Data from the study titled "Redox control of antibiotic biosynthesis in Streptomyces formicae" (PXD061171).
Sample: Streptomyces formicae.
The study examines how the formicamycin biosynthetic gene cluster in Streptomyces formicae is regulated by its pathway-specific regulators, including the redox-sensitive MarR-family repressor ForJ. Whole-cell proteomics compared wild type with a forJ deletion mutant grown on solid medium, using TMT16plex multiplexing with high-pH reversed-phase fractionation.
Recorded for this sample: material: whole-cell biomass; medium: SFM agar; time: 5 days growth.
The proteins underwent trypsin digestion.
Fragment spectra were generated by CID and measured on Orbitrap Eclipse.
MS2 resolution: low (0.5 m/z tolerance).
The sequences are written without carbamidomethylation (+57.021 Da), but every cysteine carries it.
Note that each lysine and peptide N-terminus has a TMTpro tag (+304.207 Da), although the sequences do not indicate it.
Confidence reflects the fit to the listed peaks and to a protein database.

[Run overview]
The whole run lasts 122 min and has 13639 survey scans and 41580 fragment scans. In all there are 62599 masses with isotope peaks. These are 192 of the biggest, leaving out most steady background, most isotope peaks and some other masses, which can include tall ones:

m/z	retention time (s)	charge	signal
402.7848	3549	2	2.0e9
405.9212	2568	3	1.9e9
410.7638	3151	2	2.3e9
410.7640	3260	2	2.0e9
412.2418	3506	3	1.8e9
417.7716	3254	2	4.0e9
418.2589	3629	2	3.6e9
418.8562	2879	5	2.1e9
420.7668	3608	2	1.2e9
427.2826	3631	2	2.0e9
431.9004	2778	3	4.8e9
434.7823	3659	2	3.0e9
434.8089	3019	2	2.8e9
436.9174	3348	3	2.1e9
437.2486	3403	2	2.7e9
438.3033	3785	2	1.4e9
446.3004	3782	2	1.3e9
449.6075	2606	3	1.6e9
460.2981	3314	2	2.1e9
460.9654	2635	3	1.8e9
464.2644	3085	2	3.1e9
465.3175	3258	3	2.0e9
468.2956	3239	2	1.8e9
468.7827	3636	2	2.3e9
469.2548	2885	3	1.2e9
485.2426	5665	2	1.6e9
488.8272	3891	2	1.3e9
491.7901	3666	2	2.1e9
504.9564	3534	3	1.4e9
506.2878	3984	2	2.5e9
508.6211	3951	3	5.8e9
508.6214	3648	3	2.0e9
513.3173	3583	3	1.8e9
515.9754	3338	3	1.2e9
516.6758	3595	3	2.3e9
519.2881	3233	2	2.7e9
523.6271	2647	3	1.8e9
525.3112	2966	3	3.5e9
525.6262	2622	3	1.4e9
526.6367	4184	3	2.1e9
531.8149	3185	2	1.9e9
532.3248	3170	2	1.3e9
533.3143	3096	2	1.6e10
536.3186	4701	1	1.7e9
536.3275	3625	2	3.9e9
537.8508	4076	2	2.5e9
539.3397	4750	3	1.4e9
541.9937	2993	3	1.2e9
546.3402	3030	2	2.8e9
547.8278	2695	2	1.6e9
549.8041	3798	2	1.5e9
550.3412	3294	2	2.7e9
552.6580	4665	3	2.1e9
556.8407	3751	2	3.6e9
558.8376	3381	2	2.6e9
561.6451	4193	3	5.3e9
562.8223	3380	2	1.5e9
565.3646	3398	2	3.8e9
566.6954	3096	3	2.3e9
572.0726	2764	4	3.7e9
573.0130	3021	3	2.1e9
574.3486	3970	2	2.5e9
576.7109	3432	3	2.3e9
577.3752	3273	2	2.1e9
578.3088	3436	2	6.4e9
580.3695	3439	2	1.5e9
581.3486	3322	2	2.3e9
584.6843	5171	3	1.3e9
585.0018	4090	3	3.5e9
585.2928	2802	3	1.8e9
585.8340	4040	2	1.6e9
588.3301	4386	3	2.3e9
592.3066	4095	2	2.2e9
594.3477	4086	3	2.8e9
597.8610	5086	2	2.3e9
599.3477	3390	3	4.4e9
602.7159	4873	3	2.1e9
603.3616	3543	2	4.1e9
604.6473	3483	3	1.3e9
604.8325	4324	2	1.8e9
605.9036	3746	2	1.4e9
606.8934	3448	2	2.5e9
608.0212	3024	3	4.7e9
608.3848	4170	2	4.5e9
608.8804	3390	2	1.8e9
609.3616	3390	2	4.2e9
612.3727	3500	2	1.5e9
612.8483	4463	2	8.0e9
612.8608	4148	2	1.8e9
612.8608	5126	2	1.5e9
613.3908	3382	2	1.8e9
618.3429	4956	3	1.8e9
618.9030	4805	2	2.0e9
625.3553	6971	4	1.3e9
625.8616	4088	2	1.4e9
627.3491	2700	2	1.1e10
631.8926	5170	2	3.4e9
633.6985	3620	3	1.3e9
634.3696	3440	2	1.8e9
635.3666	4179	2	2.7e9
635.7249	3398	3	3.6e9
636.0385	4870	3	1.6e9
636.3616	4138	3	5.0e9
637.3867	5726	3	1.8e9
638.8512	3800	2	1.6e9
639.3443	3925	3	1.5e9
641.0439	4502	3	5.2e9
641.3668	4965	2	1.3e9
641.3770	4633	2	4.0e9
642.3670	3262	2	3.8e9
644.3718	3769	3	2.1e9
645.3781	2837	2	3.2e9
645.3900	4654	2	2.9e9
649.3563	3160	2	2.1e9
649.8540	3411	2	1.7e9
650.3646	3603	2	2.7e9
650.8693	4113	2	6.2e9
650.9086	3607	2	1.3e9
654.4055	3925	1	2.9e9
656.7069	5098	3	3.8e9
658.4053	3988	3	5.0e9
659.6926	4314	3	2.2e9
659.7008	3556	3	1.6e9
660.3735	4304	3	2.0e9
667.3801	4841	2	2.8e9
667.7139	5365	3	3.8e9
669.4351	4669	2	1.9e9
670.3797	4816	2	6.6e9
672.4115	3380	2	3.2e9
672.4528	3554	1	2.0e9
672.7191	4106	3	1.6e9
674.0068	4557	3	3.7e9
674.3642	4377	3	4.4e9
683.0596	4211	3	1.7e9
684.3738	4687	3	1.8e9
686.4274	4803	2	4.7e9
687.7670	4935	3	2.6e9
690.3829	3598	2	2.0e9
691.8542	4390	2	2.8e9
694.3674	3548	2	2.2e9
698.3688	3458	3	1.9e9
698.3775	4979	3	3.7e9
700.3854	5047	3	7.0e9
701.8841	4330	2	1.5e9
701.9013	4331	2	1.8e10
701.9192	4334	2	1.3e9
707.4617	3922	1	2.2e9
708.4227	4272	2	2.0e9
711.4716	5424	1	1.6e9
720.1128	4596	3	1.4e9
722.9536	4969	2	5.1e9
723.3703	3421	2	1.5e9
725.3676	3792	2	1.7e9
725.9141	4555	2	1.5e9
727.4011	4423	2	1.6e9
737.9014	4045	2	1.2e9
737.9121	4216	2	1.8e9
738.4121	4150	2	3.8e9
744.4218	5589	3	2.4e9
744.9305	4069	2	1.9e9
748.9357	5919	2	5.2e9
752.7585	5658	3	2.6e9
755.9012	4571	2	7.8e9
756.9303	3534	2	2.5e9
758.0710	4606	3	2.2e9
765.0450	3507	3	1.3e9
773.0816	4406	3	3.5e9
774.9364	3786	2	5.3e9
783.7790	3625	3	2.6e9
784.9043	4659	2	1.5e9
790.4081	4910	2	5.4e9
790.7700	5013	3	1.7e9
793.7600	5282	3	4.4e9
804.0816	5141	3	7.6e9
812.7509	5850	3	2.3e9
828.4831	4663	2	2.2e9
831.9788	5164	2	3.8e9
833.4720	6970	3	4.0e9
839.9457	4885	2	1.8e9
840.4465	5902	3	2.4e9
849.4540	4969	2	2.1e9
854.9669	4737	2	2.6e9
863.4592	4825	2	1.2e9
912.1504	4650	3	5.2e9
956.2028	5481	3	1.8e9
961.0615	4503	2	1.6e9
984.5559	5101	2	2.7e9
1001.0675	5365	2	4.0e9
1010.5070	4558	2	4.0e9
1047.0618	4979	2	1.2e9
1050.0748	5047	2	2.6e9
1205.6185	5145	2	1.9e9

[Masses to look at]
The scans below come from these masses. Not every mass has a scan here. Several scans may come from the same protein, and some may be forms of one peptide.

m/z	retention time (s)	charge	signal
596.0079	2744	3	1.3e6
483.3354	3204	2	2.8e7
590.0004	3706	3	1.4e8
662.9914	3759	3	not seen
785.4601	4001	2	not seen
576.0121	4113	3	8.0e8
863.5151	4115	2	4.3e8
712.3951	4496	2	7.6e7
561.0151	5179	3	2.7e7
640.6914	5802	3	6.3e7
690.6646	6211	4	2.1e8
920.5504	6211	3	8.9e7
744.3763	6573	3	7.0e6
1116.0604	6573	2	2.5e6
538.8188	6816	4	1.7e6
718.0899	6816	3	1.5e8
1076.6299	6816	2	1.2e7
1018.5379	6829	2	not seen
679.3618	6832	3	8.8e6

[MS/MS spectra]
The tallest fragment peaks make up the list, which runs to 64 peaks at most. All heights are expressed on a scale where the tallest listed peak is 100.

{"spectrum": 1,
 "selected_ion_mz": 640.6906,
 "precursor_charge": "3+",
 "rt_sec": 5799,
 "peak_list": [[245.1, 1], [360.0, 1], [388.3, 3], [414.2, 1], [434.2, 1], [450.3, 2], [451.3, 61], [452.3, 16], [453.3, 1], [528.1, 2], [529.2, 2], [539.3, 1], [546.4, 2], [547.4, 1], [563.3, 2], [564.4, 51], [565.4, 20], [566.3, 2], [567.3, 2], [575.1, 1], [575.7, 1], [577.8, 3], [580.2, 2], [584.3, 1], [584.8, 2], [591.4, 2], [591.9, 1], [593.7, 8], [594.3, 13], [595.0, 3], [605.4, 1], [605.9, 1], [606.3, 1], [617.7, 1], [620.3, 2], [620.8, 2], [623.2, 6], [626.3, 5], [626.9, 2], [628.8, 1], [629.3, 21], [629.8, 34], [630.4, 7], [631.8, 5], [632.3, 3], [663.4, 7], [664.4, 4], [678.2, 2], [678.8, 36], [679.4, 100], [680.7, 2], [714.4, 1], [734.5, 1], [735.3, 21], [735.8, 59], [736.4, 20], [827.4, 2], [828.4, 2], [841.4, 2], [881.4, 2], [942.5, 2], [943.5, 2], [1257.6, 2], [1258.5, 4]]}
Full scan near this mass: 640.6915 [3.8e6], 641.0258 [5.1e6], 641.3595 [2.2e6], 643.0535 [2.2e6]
Best candidate: FDFLDDEAVLK
Estimated confidence: 99%
Other possibilities: none
Protein: Putative integral membrane protein (KY5_4657c, A0A291QE11)
Fragment assignments:
451.3 → y1
546.4 → y2-H2O
564.4 → y2
565.4 → y2 isotope
567.3 → b2
594.3 → b7 2+
629.8 → b8 2+
663.4 → y3
664.4 → y3 isotope
678.8 → b9 2+
735.8 → b10 2+
827.4 → b4
942.5 → b5
1257.6 → b8

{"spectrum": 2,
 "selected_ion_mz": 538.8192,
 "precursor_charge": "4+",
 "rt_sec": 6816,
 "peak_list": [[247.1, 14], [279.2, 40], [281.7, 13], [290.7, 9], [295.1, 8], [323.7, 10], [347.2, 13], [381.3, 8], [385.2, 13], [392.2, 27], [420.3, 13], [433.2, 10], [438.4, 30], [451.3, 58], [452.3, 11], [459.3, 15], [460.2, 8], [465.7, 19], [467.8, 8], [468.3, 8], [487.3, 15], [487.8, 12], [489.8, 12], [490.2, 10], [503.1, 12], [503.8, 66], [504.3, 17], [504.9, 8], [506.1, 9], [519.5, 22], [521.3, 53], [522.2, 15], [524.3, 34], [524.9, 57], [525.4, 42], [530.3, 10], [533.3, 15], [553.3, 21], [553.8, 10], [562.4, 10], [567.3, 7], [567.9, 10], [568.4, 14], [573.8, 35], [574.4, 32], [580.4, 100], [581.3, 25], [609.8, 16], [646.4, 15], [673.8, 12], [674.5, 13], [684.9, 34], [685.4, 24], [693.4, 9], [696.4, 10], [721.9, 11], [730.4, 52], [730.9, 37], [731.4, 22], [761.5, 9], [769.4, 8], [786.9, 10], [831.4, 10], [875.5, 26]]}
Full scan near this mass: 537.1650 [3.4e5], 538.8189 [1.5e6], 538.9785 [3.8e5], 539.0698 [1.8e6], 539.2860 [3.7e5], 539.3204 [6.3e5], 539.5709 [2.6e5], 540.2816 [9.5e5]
Best candidate: DILDNMVLQLLEK
Estimated confidence: 99%
Other possibilities: none
Protein: ATP-dependent zinc metalloprotease FtsH (ftsH, A0A291QCN8)
Fragment assignments:
381.3 → b4 2+
392.2 → a1
420.3 → b1
451.3 → y1
452.3 → y1 isotope
467.8 → y5 2+
503.8 → b6 2+
524.3 → y6 2+
533.3 → b2
553.3 → b7 2+
573.8 → y7 2+
580.4 → y2
581.3 → y2 isotope
609.8 → b8 2+
646.4 → b3
673.8 → b9 2+
693.4 → y3
696.4 → y9 2+
730.4 → b10 2+
761.5 → b4
786.9 → b11 2+
875.5 → b5

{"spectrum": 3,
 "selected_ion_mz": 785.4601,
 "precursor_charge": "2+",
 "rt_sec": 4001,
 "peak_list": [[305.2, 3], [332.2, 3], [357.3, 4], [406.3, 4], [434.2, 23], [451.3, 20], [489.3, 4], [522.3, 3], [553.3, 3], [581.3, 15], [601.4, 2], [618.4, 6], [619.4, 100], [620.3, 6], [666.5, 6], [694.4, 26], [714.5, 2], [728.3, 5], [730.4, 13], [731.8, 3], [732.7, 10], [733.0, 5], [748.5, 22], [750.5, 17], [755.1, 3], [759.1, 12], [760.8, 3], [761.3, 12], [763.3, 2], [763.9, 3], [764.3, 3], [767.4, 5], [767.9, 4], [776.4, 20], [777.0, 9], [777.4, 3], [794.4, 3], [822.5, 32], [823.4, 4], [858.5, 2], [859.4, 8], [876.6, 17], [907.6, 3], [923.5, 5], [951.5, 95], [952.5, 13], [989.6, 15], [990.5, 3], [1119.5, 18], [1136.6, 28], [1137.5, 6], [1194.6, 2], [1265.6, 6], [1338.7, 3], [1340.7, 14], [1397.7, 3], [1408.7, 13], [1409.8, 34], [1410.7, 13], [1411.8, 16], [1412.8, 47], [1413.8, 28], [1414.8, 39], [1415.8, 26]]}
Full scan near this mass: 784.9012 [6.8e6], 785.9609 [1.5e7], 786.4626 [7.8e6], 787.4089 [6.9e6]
Best candidate: EFLQEPAK
Estimated confidence: 99%
Other possibilities: none
Protein: ATP-dependent zinc metalloprotease FtsH (ftsH, A0A291QCN8)
Fragment assignments:
406.3 → a1
434.2 → b1
451.3 → y1
522.3 → y2
553.3 → a2
581.3 → b2
601.4 → y3-H2O
619.4 → y3
620.3 → y3 isotope
666.5 → a3
694.4 → b3
730.4 → y4-H2O
748.5 → y4
776.4 → precursor-H2O 2+
794.4 → a4
822.5 → b4
823.4 → b4 isotope
858.5 → y5-H2O
859.4 → y5-NH3
876.6 → y5
923.5 → a5
951.5 → b5
952.5 → b5 isotope
989.6 → y6
990.5 → y6 isotope
1119.5 → b7
1136.6 → y7
1137.5 → y7 isotope

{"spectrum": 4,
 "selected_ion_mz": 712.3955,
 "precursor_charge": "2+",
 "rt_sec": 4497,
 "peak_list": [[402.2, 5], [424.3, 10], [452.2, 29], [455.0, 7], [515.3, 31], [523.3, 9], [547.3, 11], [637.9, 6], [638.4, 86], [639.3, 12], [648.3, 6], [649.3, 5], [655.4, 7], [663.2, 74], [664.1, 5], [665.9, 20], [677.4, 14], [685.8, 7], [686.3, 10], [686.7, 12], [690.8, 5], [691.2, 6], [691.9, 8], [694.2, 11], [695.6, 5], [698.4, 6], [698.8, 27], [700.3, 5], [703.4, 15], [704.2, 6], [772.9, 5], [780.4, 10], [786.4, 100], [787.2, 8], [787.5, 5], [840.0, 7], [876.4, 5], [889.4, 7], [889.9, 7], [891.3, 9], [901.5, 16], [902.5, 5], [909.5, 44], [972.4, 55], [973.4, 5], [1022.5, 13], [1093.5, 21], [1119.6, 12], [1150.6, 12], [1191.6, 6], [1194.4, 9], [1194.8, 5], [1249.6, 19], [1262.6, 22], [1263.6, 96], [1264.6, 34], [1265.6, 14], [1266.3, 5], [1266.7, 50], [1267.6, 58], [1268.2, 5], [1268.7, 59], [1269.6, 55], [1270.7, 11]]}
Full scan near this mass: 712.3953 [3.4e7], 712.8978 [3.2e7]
Best candidate: FADAAELAGVR
Estimated confidence: 99%
Other possibilities: none
Protein: Cytosine deaminase (KY5_4766c, A0A291QE80)
Fragment assignments:
402.2 → y4
424.3 → a1
452.2 → b1
515.3 → y5
523.3 → b2
638.4 → b3
639.3 → b3 isotope
691.2 → b4-H2O
698.4 → y7-NH3
703.4 → precursor-H2O 2+
780.4 → b5
786.4 → y8
901.5 → y9
902.5 → y9 isotope
909.5 → b6
972.4 → y10
973.4 → y10 isotope
1022.5 → b7
1093.5 → b8
1150.6 → b9
1249.6 → b10

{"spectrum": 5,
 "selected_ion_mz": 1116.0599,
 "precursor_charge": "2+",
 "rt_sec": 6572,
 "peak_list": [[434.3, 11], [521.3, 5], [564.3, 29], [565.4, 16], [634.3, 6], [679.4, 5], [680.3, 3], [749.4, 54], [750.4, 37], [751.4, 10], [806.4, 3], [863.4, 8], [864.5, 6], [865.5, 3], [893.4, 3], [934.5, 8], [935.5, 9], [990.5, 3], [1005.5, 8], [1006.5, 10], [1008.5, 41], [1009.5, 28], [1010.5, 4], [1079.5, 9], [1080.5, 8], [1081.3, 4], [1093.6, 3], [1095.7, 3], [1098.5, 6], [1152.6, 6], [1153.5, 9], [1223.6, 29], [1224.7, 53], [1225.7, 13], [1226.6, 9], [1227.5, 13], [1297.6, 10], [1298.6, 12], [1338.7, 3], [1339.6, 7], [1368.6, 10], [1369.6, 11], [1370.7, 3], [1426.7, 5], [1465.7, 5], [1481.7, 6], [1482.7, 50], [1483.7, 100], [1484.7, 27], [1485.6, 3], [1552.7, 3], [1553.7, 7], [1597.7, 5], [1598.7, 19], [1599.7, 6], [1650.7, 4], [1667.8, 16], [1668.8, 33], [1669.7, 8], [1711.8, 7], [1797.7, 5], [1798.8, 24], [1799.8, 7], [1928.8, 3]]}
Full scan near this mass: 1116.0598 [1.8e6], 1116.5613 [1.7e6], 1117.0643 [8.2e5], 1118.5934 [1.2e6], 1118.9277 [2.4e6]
Best candidate: ESLDGSDAFAALADFLER
Estimated confidence: 99%
Other possibilities: none
Protein: Transcriptional regulator, TetR family (KY5_7641c, A0A291QLU0)
Fragment assignments:
434.3 → b1
521.3 → b2
564.3 → y4
634.3 → b3
679.4 → y5
680.3 → y5 isotope
749.4 → b4
806.4 → b5
863.4 → y7
893.4 → b6
934.5 → y8
990.5 → b7-H2O
1005.5 → y9
1008.5 → b7
1009.5 → b7 isotope
1079.5 → b8
1080.5 → b8 isotope
1152.6 → y10
1223.6 → y11
1297.6 → b10
1338.7 → y12
1368.6 → b11
1369.6 → b11 isotope
1465.7 → y14-NH3
1481.7 → b12
1482.7 → y14
1552.7 → b13
1597.7 → y15
1650.7 → b14-NH3
1667.8 → b14

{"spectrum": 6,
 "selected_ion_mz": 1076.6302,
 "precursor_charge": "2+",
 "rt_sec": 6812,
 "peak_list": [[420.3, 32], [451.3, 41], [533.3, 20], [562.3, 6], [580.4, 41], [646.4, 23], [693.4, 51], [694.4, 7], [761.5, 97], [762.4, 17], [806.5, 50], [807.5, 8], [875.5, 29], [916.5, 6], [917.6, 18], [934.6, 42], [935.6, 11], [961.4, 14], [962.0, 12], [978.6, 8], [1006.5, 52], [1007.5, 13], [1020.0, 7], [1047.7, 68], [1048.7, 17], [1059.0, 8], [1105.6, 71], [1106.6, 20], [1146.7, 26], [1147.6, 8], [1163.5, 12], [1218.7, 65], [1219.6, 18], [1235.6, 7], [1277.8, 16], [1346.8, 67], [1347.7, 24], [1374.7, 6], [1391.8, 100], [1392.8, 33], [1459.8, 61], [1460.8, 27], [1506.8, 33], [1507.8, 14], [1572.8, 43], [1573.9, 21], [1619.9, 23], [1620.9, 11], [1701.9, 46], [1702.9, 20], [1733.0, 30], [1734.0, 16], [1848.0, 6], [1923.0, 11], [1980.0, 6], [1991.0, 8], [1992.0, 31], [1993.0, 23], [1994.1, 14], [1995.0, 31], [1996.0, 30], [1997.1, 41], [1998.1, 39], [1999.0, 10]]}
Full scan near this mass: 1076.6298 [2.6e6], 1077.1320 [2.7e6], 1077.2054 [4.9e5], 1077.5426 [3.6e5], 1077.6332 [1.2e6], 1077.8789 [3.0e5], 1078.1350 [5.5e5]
The same neutral mass as scan 2, at another charge and at about the same time. Recurring here: scan 2's b1, b2, b3, b4, b5, y1, y2 and y3.
Best candidate: DILDNMVLQLLEK
Estimated confidence: 99%
Other possibilities: none
Protein: ATP-dependent zinc metalloprotease FtsH (ftsH, A0A291QCN8)
Fragment assignments:
420.3 → b1
451.3 → y1
533.3 → b2
562.3 → y2-H2O
580.4 → y2
646.4 → b3
693.4 → y3
694.4 → y3 isotope
761.5 → b4
762.4 → b4 isotope
806.5 → y4
807.5 → y4 isotope
875.5 → b5
916.5 → y5-H2O
917.6 → y5-NH3
934.6 → y5
935.6 → y5 isotope
978.6 → a6
1006.5 → b6
1007.5 → b6 isotope
1047.7 → y6
1048.7 → y6 isotope
1105.6 → b7
1106.6 → b7 isotope
1146.7 → y7
1147.6 → y7 isotope
1218.7 → b8
1219.6 → b8 isotope
1277.8 → y8
1346.8 → b9
1347.7 → b9 isotope
1374.7 → y9-NH3
1391.8 → y9
1392.8 → y9 isotope
1459.8 → b10
1460.8 → b10 isotope
1506.8 → y10
1507.8 → y10 isotope
1572.8 → b11
1573.9 → b11 isotope
1619.9 → y11
1620.9 → y11 isotope
1701.9 → b12
1702.9 → b12 isotope
1733.0 → y12
1734.0 → y12 isotope

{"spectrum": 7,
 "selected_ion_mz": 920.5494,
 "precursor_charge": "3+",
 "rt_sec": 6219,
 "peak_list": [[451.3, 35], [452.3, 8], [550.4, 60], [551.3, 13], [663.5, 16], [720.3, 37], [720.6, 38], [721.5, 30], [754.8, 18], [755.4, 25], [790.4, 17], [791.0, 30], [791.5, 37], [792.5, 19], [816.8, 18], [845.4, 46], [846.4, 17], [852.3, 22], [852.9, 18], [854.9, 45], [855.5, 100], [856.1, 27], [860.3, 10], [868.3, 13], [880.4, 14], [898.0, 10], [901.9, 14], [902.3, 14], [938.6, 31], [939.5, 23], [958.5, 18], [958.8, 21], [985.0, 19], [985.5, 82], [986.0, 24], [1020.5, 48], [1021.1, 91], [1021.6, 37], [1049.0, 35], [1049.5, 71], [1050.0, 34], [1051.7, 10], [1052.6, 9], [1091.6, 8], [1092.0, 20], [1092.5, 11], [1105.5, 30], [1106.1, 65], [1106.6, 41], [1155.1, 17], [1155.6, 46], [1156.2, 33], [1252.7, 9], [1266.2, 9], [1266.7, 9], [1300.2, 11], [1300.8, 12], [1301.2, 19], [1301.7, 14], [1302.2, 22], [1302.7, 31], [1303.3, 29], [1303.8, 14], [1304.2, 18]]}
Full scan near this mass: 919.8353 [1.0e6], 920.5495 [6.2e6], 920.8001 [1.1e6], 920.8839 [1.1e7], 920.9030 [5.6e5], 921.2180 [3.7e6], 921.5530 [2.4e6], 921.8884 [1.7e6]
Best candidate: ETLGKEEIAEIFAGIVK
Estimated confidence: 99%
Other possibilities: none
Protein: ATP-dependent zinc metalloprotease FtsH (ftsH, A0A291QCN8)
Fragment assignments:
451.3 → y1
452.3 → y1 isotope
550.4 → y2
551.3 → y2 isotope
663.5 → y3
720.6 → y4
755.4 → b8 2+
790.4 → b9 2+
791.5 → y5
792.5 → y5 isotope
855.5 → b10 2+
938.6 → y6
939.5 → y6 isotope
985.5 → b12 2+
1021.1 → b13 2+
1049.5 → b14 2+
1051.7 → y7
1106.1 → b15 2+
1155.6 → b16 2+
1266.7 → b6

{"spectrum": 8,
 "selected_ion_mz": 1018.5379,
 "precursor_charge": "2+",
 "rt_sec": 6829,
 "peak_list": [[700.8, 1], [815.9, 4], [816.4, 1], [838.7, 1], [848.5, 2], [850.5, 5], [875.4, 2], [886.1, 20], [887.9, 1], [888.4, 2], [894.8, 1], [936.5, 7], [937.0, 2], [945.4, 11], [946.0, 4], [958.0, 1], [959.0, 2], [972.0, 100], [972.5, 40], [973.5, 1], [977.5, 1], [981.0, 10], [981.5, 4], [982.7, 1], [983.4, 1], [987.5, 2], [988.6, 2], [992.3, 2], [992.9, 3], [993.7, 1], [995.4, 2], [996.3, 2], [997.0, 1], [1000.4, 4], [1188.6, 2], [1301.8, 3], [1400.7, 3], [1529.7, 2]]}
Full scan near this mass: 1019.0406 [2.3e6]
Best candidate: DDVAAVLAELVETSATAG
Estimated confidence: 90%
Other possibilities: none
Protein: Cytosine deaminase (KY5_4766c, A0A291QE80)
Fragment assignments:
1188.6 → b9
1301.8 → b10
1400.7 → b11

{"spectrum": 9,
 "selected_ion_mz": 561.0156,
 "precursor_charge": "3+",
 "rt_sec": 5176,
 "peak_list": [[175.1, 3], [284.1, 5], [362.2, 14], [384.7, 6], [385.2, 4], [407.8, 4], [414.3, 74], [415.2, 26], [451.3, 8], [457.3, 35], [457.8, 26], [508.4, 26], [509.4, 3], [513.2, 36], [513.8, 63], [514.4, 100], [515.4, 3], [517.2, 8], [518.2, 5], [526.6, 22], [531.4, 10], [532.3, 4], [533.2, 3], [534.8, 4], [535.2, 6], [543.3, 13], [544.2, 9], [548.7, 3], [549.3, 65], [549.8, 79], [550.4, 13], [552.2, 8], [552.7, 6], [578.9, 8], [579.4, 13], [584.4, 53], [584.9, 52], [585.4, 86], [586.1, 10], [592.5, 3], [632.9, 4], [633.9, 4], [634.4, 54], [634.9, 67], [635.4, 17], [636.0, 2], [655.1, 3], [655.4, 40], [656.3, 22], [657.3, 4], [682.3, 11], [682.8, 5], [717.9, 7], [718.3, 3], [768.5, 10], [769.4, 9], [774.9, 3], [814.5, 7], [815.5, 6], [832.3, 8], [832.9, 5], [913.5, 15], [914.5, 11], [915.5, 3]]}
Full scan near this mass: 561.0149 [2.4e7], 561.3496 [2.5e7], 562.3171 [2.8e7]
Best candidate: LIPGEVIAAVPAAR
Estimated confidence: 99%
Other possibilities: none
Protein: Putative integral membrane protein (KY5_4657c, A0A291QE11)
Fragment assignments:
175.1 → y1
384.7 → y8 2+
414.3 → y4
415.2 → y4 isotope
513.2 → y5
513.8 → b7 2+
531.4 → b2
532.3 → b2 isotope
549.8 → b8 2+
584.4 → y6
584.9 → b9 2+
634.4 → b10 2+
655.4 → y7
656.3 → y7 isotope
768.5 → y8
814.5 → b5
913.5 → b6
914.5 → b6 isotope

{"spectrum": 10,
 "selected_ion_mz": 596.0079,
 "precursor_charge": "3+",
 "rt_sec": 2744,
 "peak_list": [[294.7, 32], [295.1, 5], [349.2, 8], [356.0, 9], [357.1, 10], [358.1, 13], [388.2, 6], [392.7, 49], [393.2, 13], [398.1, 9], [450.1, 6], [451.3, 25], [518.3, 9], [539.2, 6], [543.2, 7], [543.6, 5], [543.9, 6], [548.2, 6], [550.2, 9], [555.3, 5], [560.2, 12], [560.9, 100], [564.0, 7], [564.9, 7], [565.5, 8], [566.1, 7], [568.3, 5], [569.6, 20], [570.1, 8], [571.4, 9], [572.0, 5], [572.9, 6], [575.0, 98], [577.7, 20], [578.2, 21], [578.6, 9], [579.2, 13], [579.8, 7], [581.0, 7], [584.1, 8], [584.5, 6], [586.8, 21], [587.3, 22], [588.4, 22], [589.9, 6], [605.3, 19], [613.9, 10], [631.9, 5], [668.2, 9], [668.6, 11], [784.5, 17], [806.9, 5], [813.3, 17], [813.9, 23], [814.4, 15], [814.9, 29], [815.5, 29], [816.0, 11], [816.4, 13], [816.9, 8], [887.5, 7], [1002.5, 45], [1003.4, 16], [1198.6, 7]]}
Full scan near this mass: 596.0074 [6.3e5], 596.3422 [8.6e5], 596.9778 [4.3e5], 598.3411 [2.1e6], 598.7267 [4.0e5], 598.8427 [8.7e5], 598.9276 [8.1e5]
Best candidate: AAASPNADPVHK
Estimated confidence: 99%
Other possibilities: none
Protein: ATP-dependent zinc metalloprotease FtsH (ftsH, A0A291QCN8)
Fragment assignments:
294.7 → y2 2+
392.7 → y4 2+
450.1 → y5 2+
451.3 → y1
518.3 → b3
550.2 → b9 2+
571.4 → y2-NH3
587.3 → b4-H2O
588.4 → y2
589.9 → precursor-H2O 3+
605.3 → b4
668.6 → b11 2+
784.5 → y4
887.5 → b7
1002.5 → b8
1003.4 → b8 isotope
1198.6 → b10

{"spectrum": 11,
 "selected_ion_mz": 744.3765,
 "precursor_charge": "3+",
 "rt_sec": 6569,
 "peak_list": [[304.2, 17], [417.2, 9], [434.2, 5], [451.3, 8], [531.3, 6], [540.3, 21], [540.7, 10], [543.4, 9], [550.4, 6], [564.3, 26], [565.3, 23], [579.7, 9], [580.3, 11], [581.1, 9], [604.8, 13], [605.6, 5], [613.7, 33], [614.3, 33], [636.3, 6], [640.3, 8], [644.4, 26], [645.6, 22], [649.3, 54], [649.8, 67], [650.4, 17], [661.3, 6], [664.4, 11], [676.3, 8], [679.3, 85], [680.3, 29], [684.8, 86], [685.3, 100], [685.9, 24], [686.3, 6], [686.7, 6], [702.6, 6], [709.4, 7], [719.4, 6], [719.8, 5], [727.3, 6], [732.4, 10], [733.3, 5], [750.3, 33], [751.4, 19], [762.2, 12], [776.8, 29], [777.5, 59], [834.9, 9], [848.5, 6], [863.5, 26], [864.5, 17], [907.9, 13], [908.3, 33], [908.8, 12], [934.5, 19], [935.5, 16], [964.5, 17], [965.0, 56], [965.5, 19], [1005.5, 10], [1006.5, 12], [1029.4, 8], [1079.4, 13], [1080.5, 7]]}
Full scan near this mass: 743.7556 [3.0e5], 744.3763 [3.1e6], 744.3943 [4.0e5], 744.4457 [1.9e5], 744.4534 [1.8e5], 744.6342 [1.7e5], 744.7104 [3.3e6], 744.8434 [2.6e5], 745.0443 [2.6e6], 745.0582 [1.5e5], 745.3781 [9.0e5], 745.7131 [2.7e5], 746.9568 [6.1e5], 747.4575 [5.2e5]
Same neutral mass as scan 5, at another charge and at about the same time. Shared peaks include scan 5's b1, b8, y4, y5, y7, y8 and y9.
Best candidate: ESLDGSDAFAALADFLER
Estimated confidence: 99%
Other possibilities: none
Protein: Transcriptional regulator, TetR family (KY5_7641c, A0A291QLU0)
Fragment assignments:
304.2 → y2
417.2 → y3
434.2 → b1
564.3 → y4
604.8 → b9-H2O 2+
613.7 → b9 2+
640.3 → b10-H2O 2+
649.8 → b10 2+
679.3 → y5
680.3 → y5 isotope
685.3 → b11 2+
750.3 → y6
751.4 → y6 isotope
834.9 → b14 2+
863.5 → y7
864.5 → y7 isotope
908.3 → b15 2+
934.5 → y8
965.0 → b16 2+
1005.5 → y9
1079.4 → b8
1080.5 → b8 isotope

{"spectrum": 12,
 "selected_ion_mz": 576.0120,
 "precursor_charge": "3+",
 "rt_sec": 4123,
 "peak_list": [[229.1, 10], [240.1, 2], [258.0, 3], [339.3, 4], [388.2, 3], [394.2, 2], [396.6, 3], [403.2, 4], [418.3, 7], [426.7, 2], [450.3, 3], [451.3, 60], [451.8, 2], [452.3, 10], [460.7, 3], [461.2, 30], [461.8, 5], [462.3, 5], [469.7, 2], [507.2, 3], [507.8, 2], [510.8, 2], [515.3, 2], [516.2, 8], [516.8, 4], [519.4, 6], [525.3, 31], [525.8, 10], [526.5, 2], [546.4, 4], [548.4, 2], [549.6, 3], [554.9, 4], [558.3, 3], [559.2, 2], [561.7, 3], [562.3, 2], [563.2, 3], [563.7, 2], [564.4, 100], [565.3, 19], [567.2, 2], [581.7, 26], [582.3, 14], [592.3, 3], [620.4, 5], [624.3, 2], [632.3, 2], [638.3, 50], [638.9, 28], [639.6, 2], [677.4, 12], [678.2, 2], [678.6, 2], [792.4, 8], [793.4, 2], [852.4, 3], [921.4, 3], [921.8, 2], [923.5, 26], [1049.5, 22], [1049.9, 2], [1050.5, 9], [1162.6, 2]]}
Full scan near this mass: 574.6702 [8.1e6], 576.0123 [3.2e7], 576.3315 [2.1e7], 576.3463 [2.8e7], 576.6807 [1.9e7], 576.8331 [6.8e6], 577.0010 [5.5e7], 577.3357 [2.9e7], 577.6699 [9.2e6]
Best candidate: LTTGDEQIIK
Estimated confidence: 99%
Other possibilities: none
Protein: ATP-dependent zinc metalloprotease FtsH (ftsH, A0A291QCN8)
Fragment assignments:
396.6 → b5 2+
403.2 → y4 2+
418.3 → b1
451.3 → y1
461.2 → b6 2+
516.2 → b7-H2O 2+ or y6-H2O 2+
519.4 → b2
525.3 → y6 2+ or b7 2+
546.4 → y2-H2O
564.4 → y2
565.3 → y2 isotope
581.7 → b8 2+
592.3 → a3
620.4 → b3
638.3 → b9 2+
677.4 → y3 or b4
792.4 → b5
793.4 → b5 isotope
921.4 → b6
1049.5 → b7 or y6
1162.6 → b8

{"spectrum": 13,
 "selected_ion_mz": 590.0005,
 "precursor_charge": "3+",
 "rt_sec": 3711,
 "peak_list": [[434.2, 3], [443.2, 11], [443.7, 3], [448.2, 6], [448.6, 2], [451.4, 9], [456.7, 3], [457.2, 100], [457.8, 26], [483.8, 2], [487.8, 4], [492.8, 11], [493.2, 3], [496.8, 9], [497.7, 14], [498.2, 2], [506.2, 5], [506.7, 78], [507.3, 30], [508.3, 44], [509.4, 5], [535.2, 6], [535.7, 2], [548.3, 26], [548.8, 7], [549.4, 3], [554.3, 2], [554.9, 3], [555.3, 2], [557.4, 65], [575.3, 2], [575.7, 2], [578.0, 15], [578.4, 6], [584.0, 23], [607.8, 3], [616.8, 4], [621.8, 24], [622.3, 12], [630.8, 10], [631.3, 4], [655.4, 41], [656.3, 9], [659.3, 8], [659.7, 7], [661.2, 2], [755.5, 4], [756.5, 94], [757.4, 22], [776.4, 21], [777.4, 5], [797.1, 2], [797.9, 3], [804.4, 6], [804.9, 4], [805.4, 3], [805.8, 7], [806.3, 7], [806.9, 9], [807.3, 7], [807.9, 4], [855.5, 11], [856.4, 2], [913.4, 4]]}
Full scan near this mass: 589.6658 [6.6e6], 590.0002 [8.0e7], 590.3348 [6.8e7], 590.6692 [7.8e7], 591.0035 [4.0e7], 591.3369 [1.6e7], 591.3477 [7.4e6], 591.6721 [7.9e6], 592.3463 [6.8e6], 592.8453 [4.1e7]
Best candidate: ENIDHVTFGK
Estimated confidence: 99%
Other possibilities: none
Protein: Putative cytochrome P450 hydroxylase (KY5_2597, A0A291Q7Z9)
Fragment assignments:
434.2 → b1
451.4 → y1
457.2 → b5 2+
496.8 → y6 2+
506.7 → b6 2+
508.3 → y2
509.4 → y2 isotope
548.3 → b2
554.3 → y7 2+
557.4 → b7 2+
584.0 → precursor-H2O 3+
621.8 → b8-H2O 2+
630.8 → b8 2+
655.4 → y3
656.3 → y3 isotope
756.5 → y4
757.4 → y4 isotope
776.4 → b4
777.4 → b4 isotope
855.5 → y5
856.4 → y5 isotope
913.4 → b5

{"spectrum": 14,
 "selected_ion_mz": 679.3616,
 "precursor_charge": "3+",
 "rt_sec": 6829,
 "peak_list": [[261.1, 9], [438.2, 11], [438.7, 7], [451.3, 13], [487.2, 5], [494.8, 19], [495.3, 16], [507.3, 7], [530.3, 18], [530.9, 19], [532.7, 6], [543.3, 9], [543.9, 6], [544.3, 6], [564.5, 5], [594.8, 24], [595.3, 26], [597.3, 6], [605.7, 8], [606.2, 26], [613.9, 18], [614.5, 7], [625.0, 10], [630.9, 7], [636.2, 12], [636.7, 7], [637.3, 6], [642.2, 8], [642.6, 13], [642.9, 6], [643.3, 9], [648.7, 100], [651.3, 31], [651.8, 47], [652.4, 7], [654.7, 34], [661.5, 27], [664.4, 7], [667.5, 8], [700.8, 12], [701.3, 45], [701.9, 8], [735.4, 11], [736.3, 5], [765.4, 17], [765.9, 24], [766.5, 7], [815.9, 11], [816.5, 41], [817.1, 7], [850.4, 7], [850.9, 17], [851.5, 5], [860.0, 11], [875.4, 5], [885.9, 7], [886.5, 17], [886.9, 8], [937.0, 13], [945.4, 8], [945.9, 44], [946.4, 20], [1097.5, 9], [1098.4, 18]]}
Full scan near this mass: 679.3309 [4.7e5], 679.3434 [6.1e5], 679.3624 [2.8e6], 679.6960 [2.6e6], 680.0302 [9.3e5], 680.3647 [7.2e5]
Best candidate: DDVAAVLAELVETSATAG
Estimated confidence: 60%
Other possibilities: none
Protein: Cytosine deaminase (KY5_4766c, A0A291QE80), if the peptide is right
Fragment assignments:
594.8 → b9 2+
606.2 → a3
636.2 → y7
642.6 → b10-H2O 2+
651.8 → b10 2+
701.3 → b11 2+
735.4 → y8
736.3 → y8 isotope
765.9 → b12 2+
815.9 → b13 2+
850.4 → b14-H2O 2+
860.0 → b14 2+
875.4 → b6
945.9 → b16 2+

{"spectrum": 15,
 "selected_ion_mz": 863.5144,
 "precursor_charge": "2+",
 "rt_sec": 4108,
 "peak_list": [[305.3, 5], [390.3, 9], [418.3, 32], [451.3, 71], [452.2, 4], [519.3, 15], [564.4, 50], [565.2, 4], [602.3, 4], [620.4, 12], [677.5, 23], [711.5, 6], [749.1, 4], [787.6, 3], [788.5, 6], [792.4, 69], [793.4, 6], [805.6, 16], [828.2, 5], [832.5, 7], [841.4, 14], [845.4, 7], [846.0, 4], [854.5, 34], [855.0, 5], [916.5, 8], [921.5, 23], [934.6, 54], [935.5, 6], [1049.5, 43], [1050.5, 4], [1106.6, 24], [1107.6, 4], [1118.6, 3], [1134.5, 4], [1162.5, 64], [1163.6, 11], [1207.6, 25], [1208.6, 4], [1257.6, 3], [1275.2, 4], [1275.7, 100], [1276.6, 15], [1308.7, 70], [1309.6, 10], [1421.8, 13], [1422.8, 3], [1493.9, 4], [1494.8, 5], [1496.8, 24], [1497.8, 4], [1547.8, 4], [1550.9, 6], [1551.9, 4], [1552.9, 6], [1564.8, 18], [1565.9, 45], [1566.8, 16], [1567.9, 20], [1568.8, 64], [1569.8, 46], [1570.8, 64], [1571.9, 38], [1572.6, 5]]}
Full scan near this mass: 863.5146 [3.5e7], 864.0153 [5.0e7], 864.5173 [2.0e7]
The same neutral mass as scan 12, in a different charge state and at about the same time. Shared peaks include scan 12's b1, b2, b3, b5, b6, b8, y1 and y2.
Best candidate: LTTGDEQIIK
Estimated confidence: 99%
Other possibilities: none
Protein: ATP-dependent zinc metalloprotease FtsH (ftsH, A0A291QCN8)
Fragment assignments:
390.3 → a1
418.3 → b1
451.3 → y1
452.2 → y1 isotope
519.3 → b2
564.4 → y2
565.2 → y2 isotope
602.3 → b3-H2O
620.4 → b3
677.5 → y3
787.6 → y4-H2O
788.5 → y4-NH3
792.4 → b5
793.4 → b5 isotope
805.6 → y4
854.5 → precursor-H2O 2+
916.5 → y5-H2O
921.5 → b6
934.6 → y5
935.5 → y5 isotope
1049.5 → y6 or b7
1106.6 → y7
1107.6 → y7 isotope
1134.5 → a8
1162.5 → b8
1163.6 → b8 isotope
1207.6 → y8
1208.6 → y8 isotope
1257.6 → b9-H2O
1275.7 → b9
1276.6 → b9 isotope
1308.7 → y9
1309.6 → y9 isotope

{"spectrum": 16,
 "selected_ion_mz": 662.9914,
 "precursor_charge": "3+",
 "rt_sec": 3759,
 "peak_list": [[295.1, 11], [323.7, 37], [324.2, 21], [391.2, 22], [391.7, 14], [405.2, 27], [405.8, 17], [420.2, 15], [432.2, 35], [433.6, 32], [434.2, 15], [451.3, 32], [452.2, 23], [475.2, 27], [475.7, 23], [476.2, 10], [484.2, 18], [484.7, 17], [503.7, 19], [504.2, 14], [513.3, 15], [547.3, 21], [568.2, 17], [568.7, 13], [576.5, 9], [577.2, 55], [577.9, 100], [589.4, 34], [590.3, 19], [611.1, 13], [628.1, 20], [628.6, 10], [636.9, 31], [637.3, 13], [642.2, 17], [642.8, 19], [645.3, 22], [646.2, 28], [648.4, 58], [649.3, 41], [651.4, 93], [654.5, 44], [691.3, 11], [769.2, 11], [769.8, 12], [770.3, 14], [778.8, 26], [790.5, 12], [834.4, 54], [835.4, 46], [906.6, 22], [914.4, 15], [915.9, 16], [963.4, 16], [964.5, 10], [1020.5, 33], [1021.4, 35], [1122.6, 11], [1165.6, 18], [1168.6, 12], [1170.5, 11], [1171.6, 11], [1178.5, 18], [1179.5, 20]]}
Best candidate: FHGYGTGEWTDSAVR
Estimated confidence: 99%
Other possibilities: none
Protein: CCA tRNA nucleotidyltransferase (J4032_36510, A0ABY3WUC4)
Fragment assignments:
295.1 → b2 2+
323.7 → b3 2+
405.2 → b4 2+
432.2 → y4
433.6 → b5 2+
484.2 → b6 2+
503.7 → b7-H2O 2+
547.3 → y5
568.2 → b8-H2O 2+
577.2 → b8 2+
589.4 → b2
648.4 → y6
834.4 → y7
963.4 → y8
964.5 → y8 isotope
1020.5 → y9
1178.5 → y11

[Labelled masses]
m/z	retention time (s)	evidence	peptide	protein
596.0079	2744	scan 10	AAASPNADPVHK	ftsH
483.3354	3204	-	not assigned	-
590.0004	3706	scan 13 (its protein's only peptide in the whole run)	ENIDHVTFGK	Putative cytochrome P450 hydroxylase (A0A291Q7Z9) (rests on one peptide)
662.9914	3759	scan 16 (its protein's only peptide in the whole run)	FHGYGTGEWTDSAVR	CCA tRNA nucleotidyltransferase (A0ABY3WUC4) (rests on one peptide)
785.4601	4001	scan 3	EFLQEPAK	ftsH
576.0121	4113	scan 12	LTTGDEQIIK	ftsH
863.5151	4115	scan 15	LTTGDEQIIK	ftsH
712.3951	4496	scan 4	FADAAELAGVR	Cytosine deaminase (A0A291QE80)
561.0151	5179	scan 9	LIPGEVIAAVPAAR	Putative integral membrane protein (A0A291QE11)
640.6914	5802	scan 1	FDFLDDEAVLK	Putative integral membrane protein (A0A291QE11)
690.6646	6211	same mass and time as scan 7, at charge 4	ETLGKEEIAEIFAGIVK	ftsH
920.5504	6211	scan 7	ETLGKEEIAEIFAGIVK	ftsH
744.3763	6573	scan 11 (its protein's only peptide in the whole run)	ESLDGSDAFAALADFLER	Transcriptional regulator, TetR family (A0A291QLU0) (rests on one peptide)
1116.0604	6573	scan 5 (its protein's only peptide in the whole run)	ESLDGSDAFAALADFLER	Transcriptional regulator, TetR family (A0A291QLU0) (rests on one peptide)
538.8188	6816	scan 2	DILDNMVLQLLEK	ftsH
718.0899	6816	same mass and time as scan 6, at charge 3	DILDNMVLQLLEK	ftsH
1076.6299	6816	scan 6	DILDNMVLQLLEK	ftsH
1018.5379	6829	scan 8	DDVAAVLAELVETSATAG	Cytosine deaminase (A0A291QE80)
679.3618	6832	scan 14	DDVAAVLAELVETSATAG (uncertain)	Cytosine deaminase (A0A291QE80), if the peptide is right

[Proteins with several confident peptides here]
- Scans 1 and 9: 2 peptides of Putative integral membrane protein (KY5_4657c, A0A291QE11). These scans cover residues 35-48 and 60-70 of its 203 residues.
- Scans 2, 3, 6, 7, 10, 12 and 15: 5 peptides of ATP-dependent zinc metalloprotease FtsH (ftsH, A0A291QCN8). These scans cover residues 45-54, 177-184, 430-441 and 575-604 of its 663 residues.
- Scans 4 and 8: 2 peptides of Cytosine deaminase (KY5_4766c, A0A291QE80). These scans cover residues 96-106 and 179-196 of its 218 residues. Scan 14 may belong here too.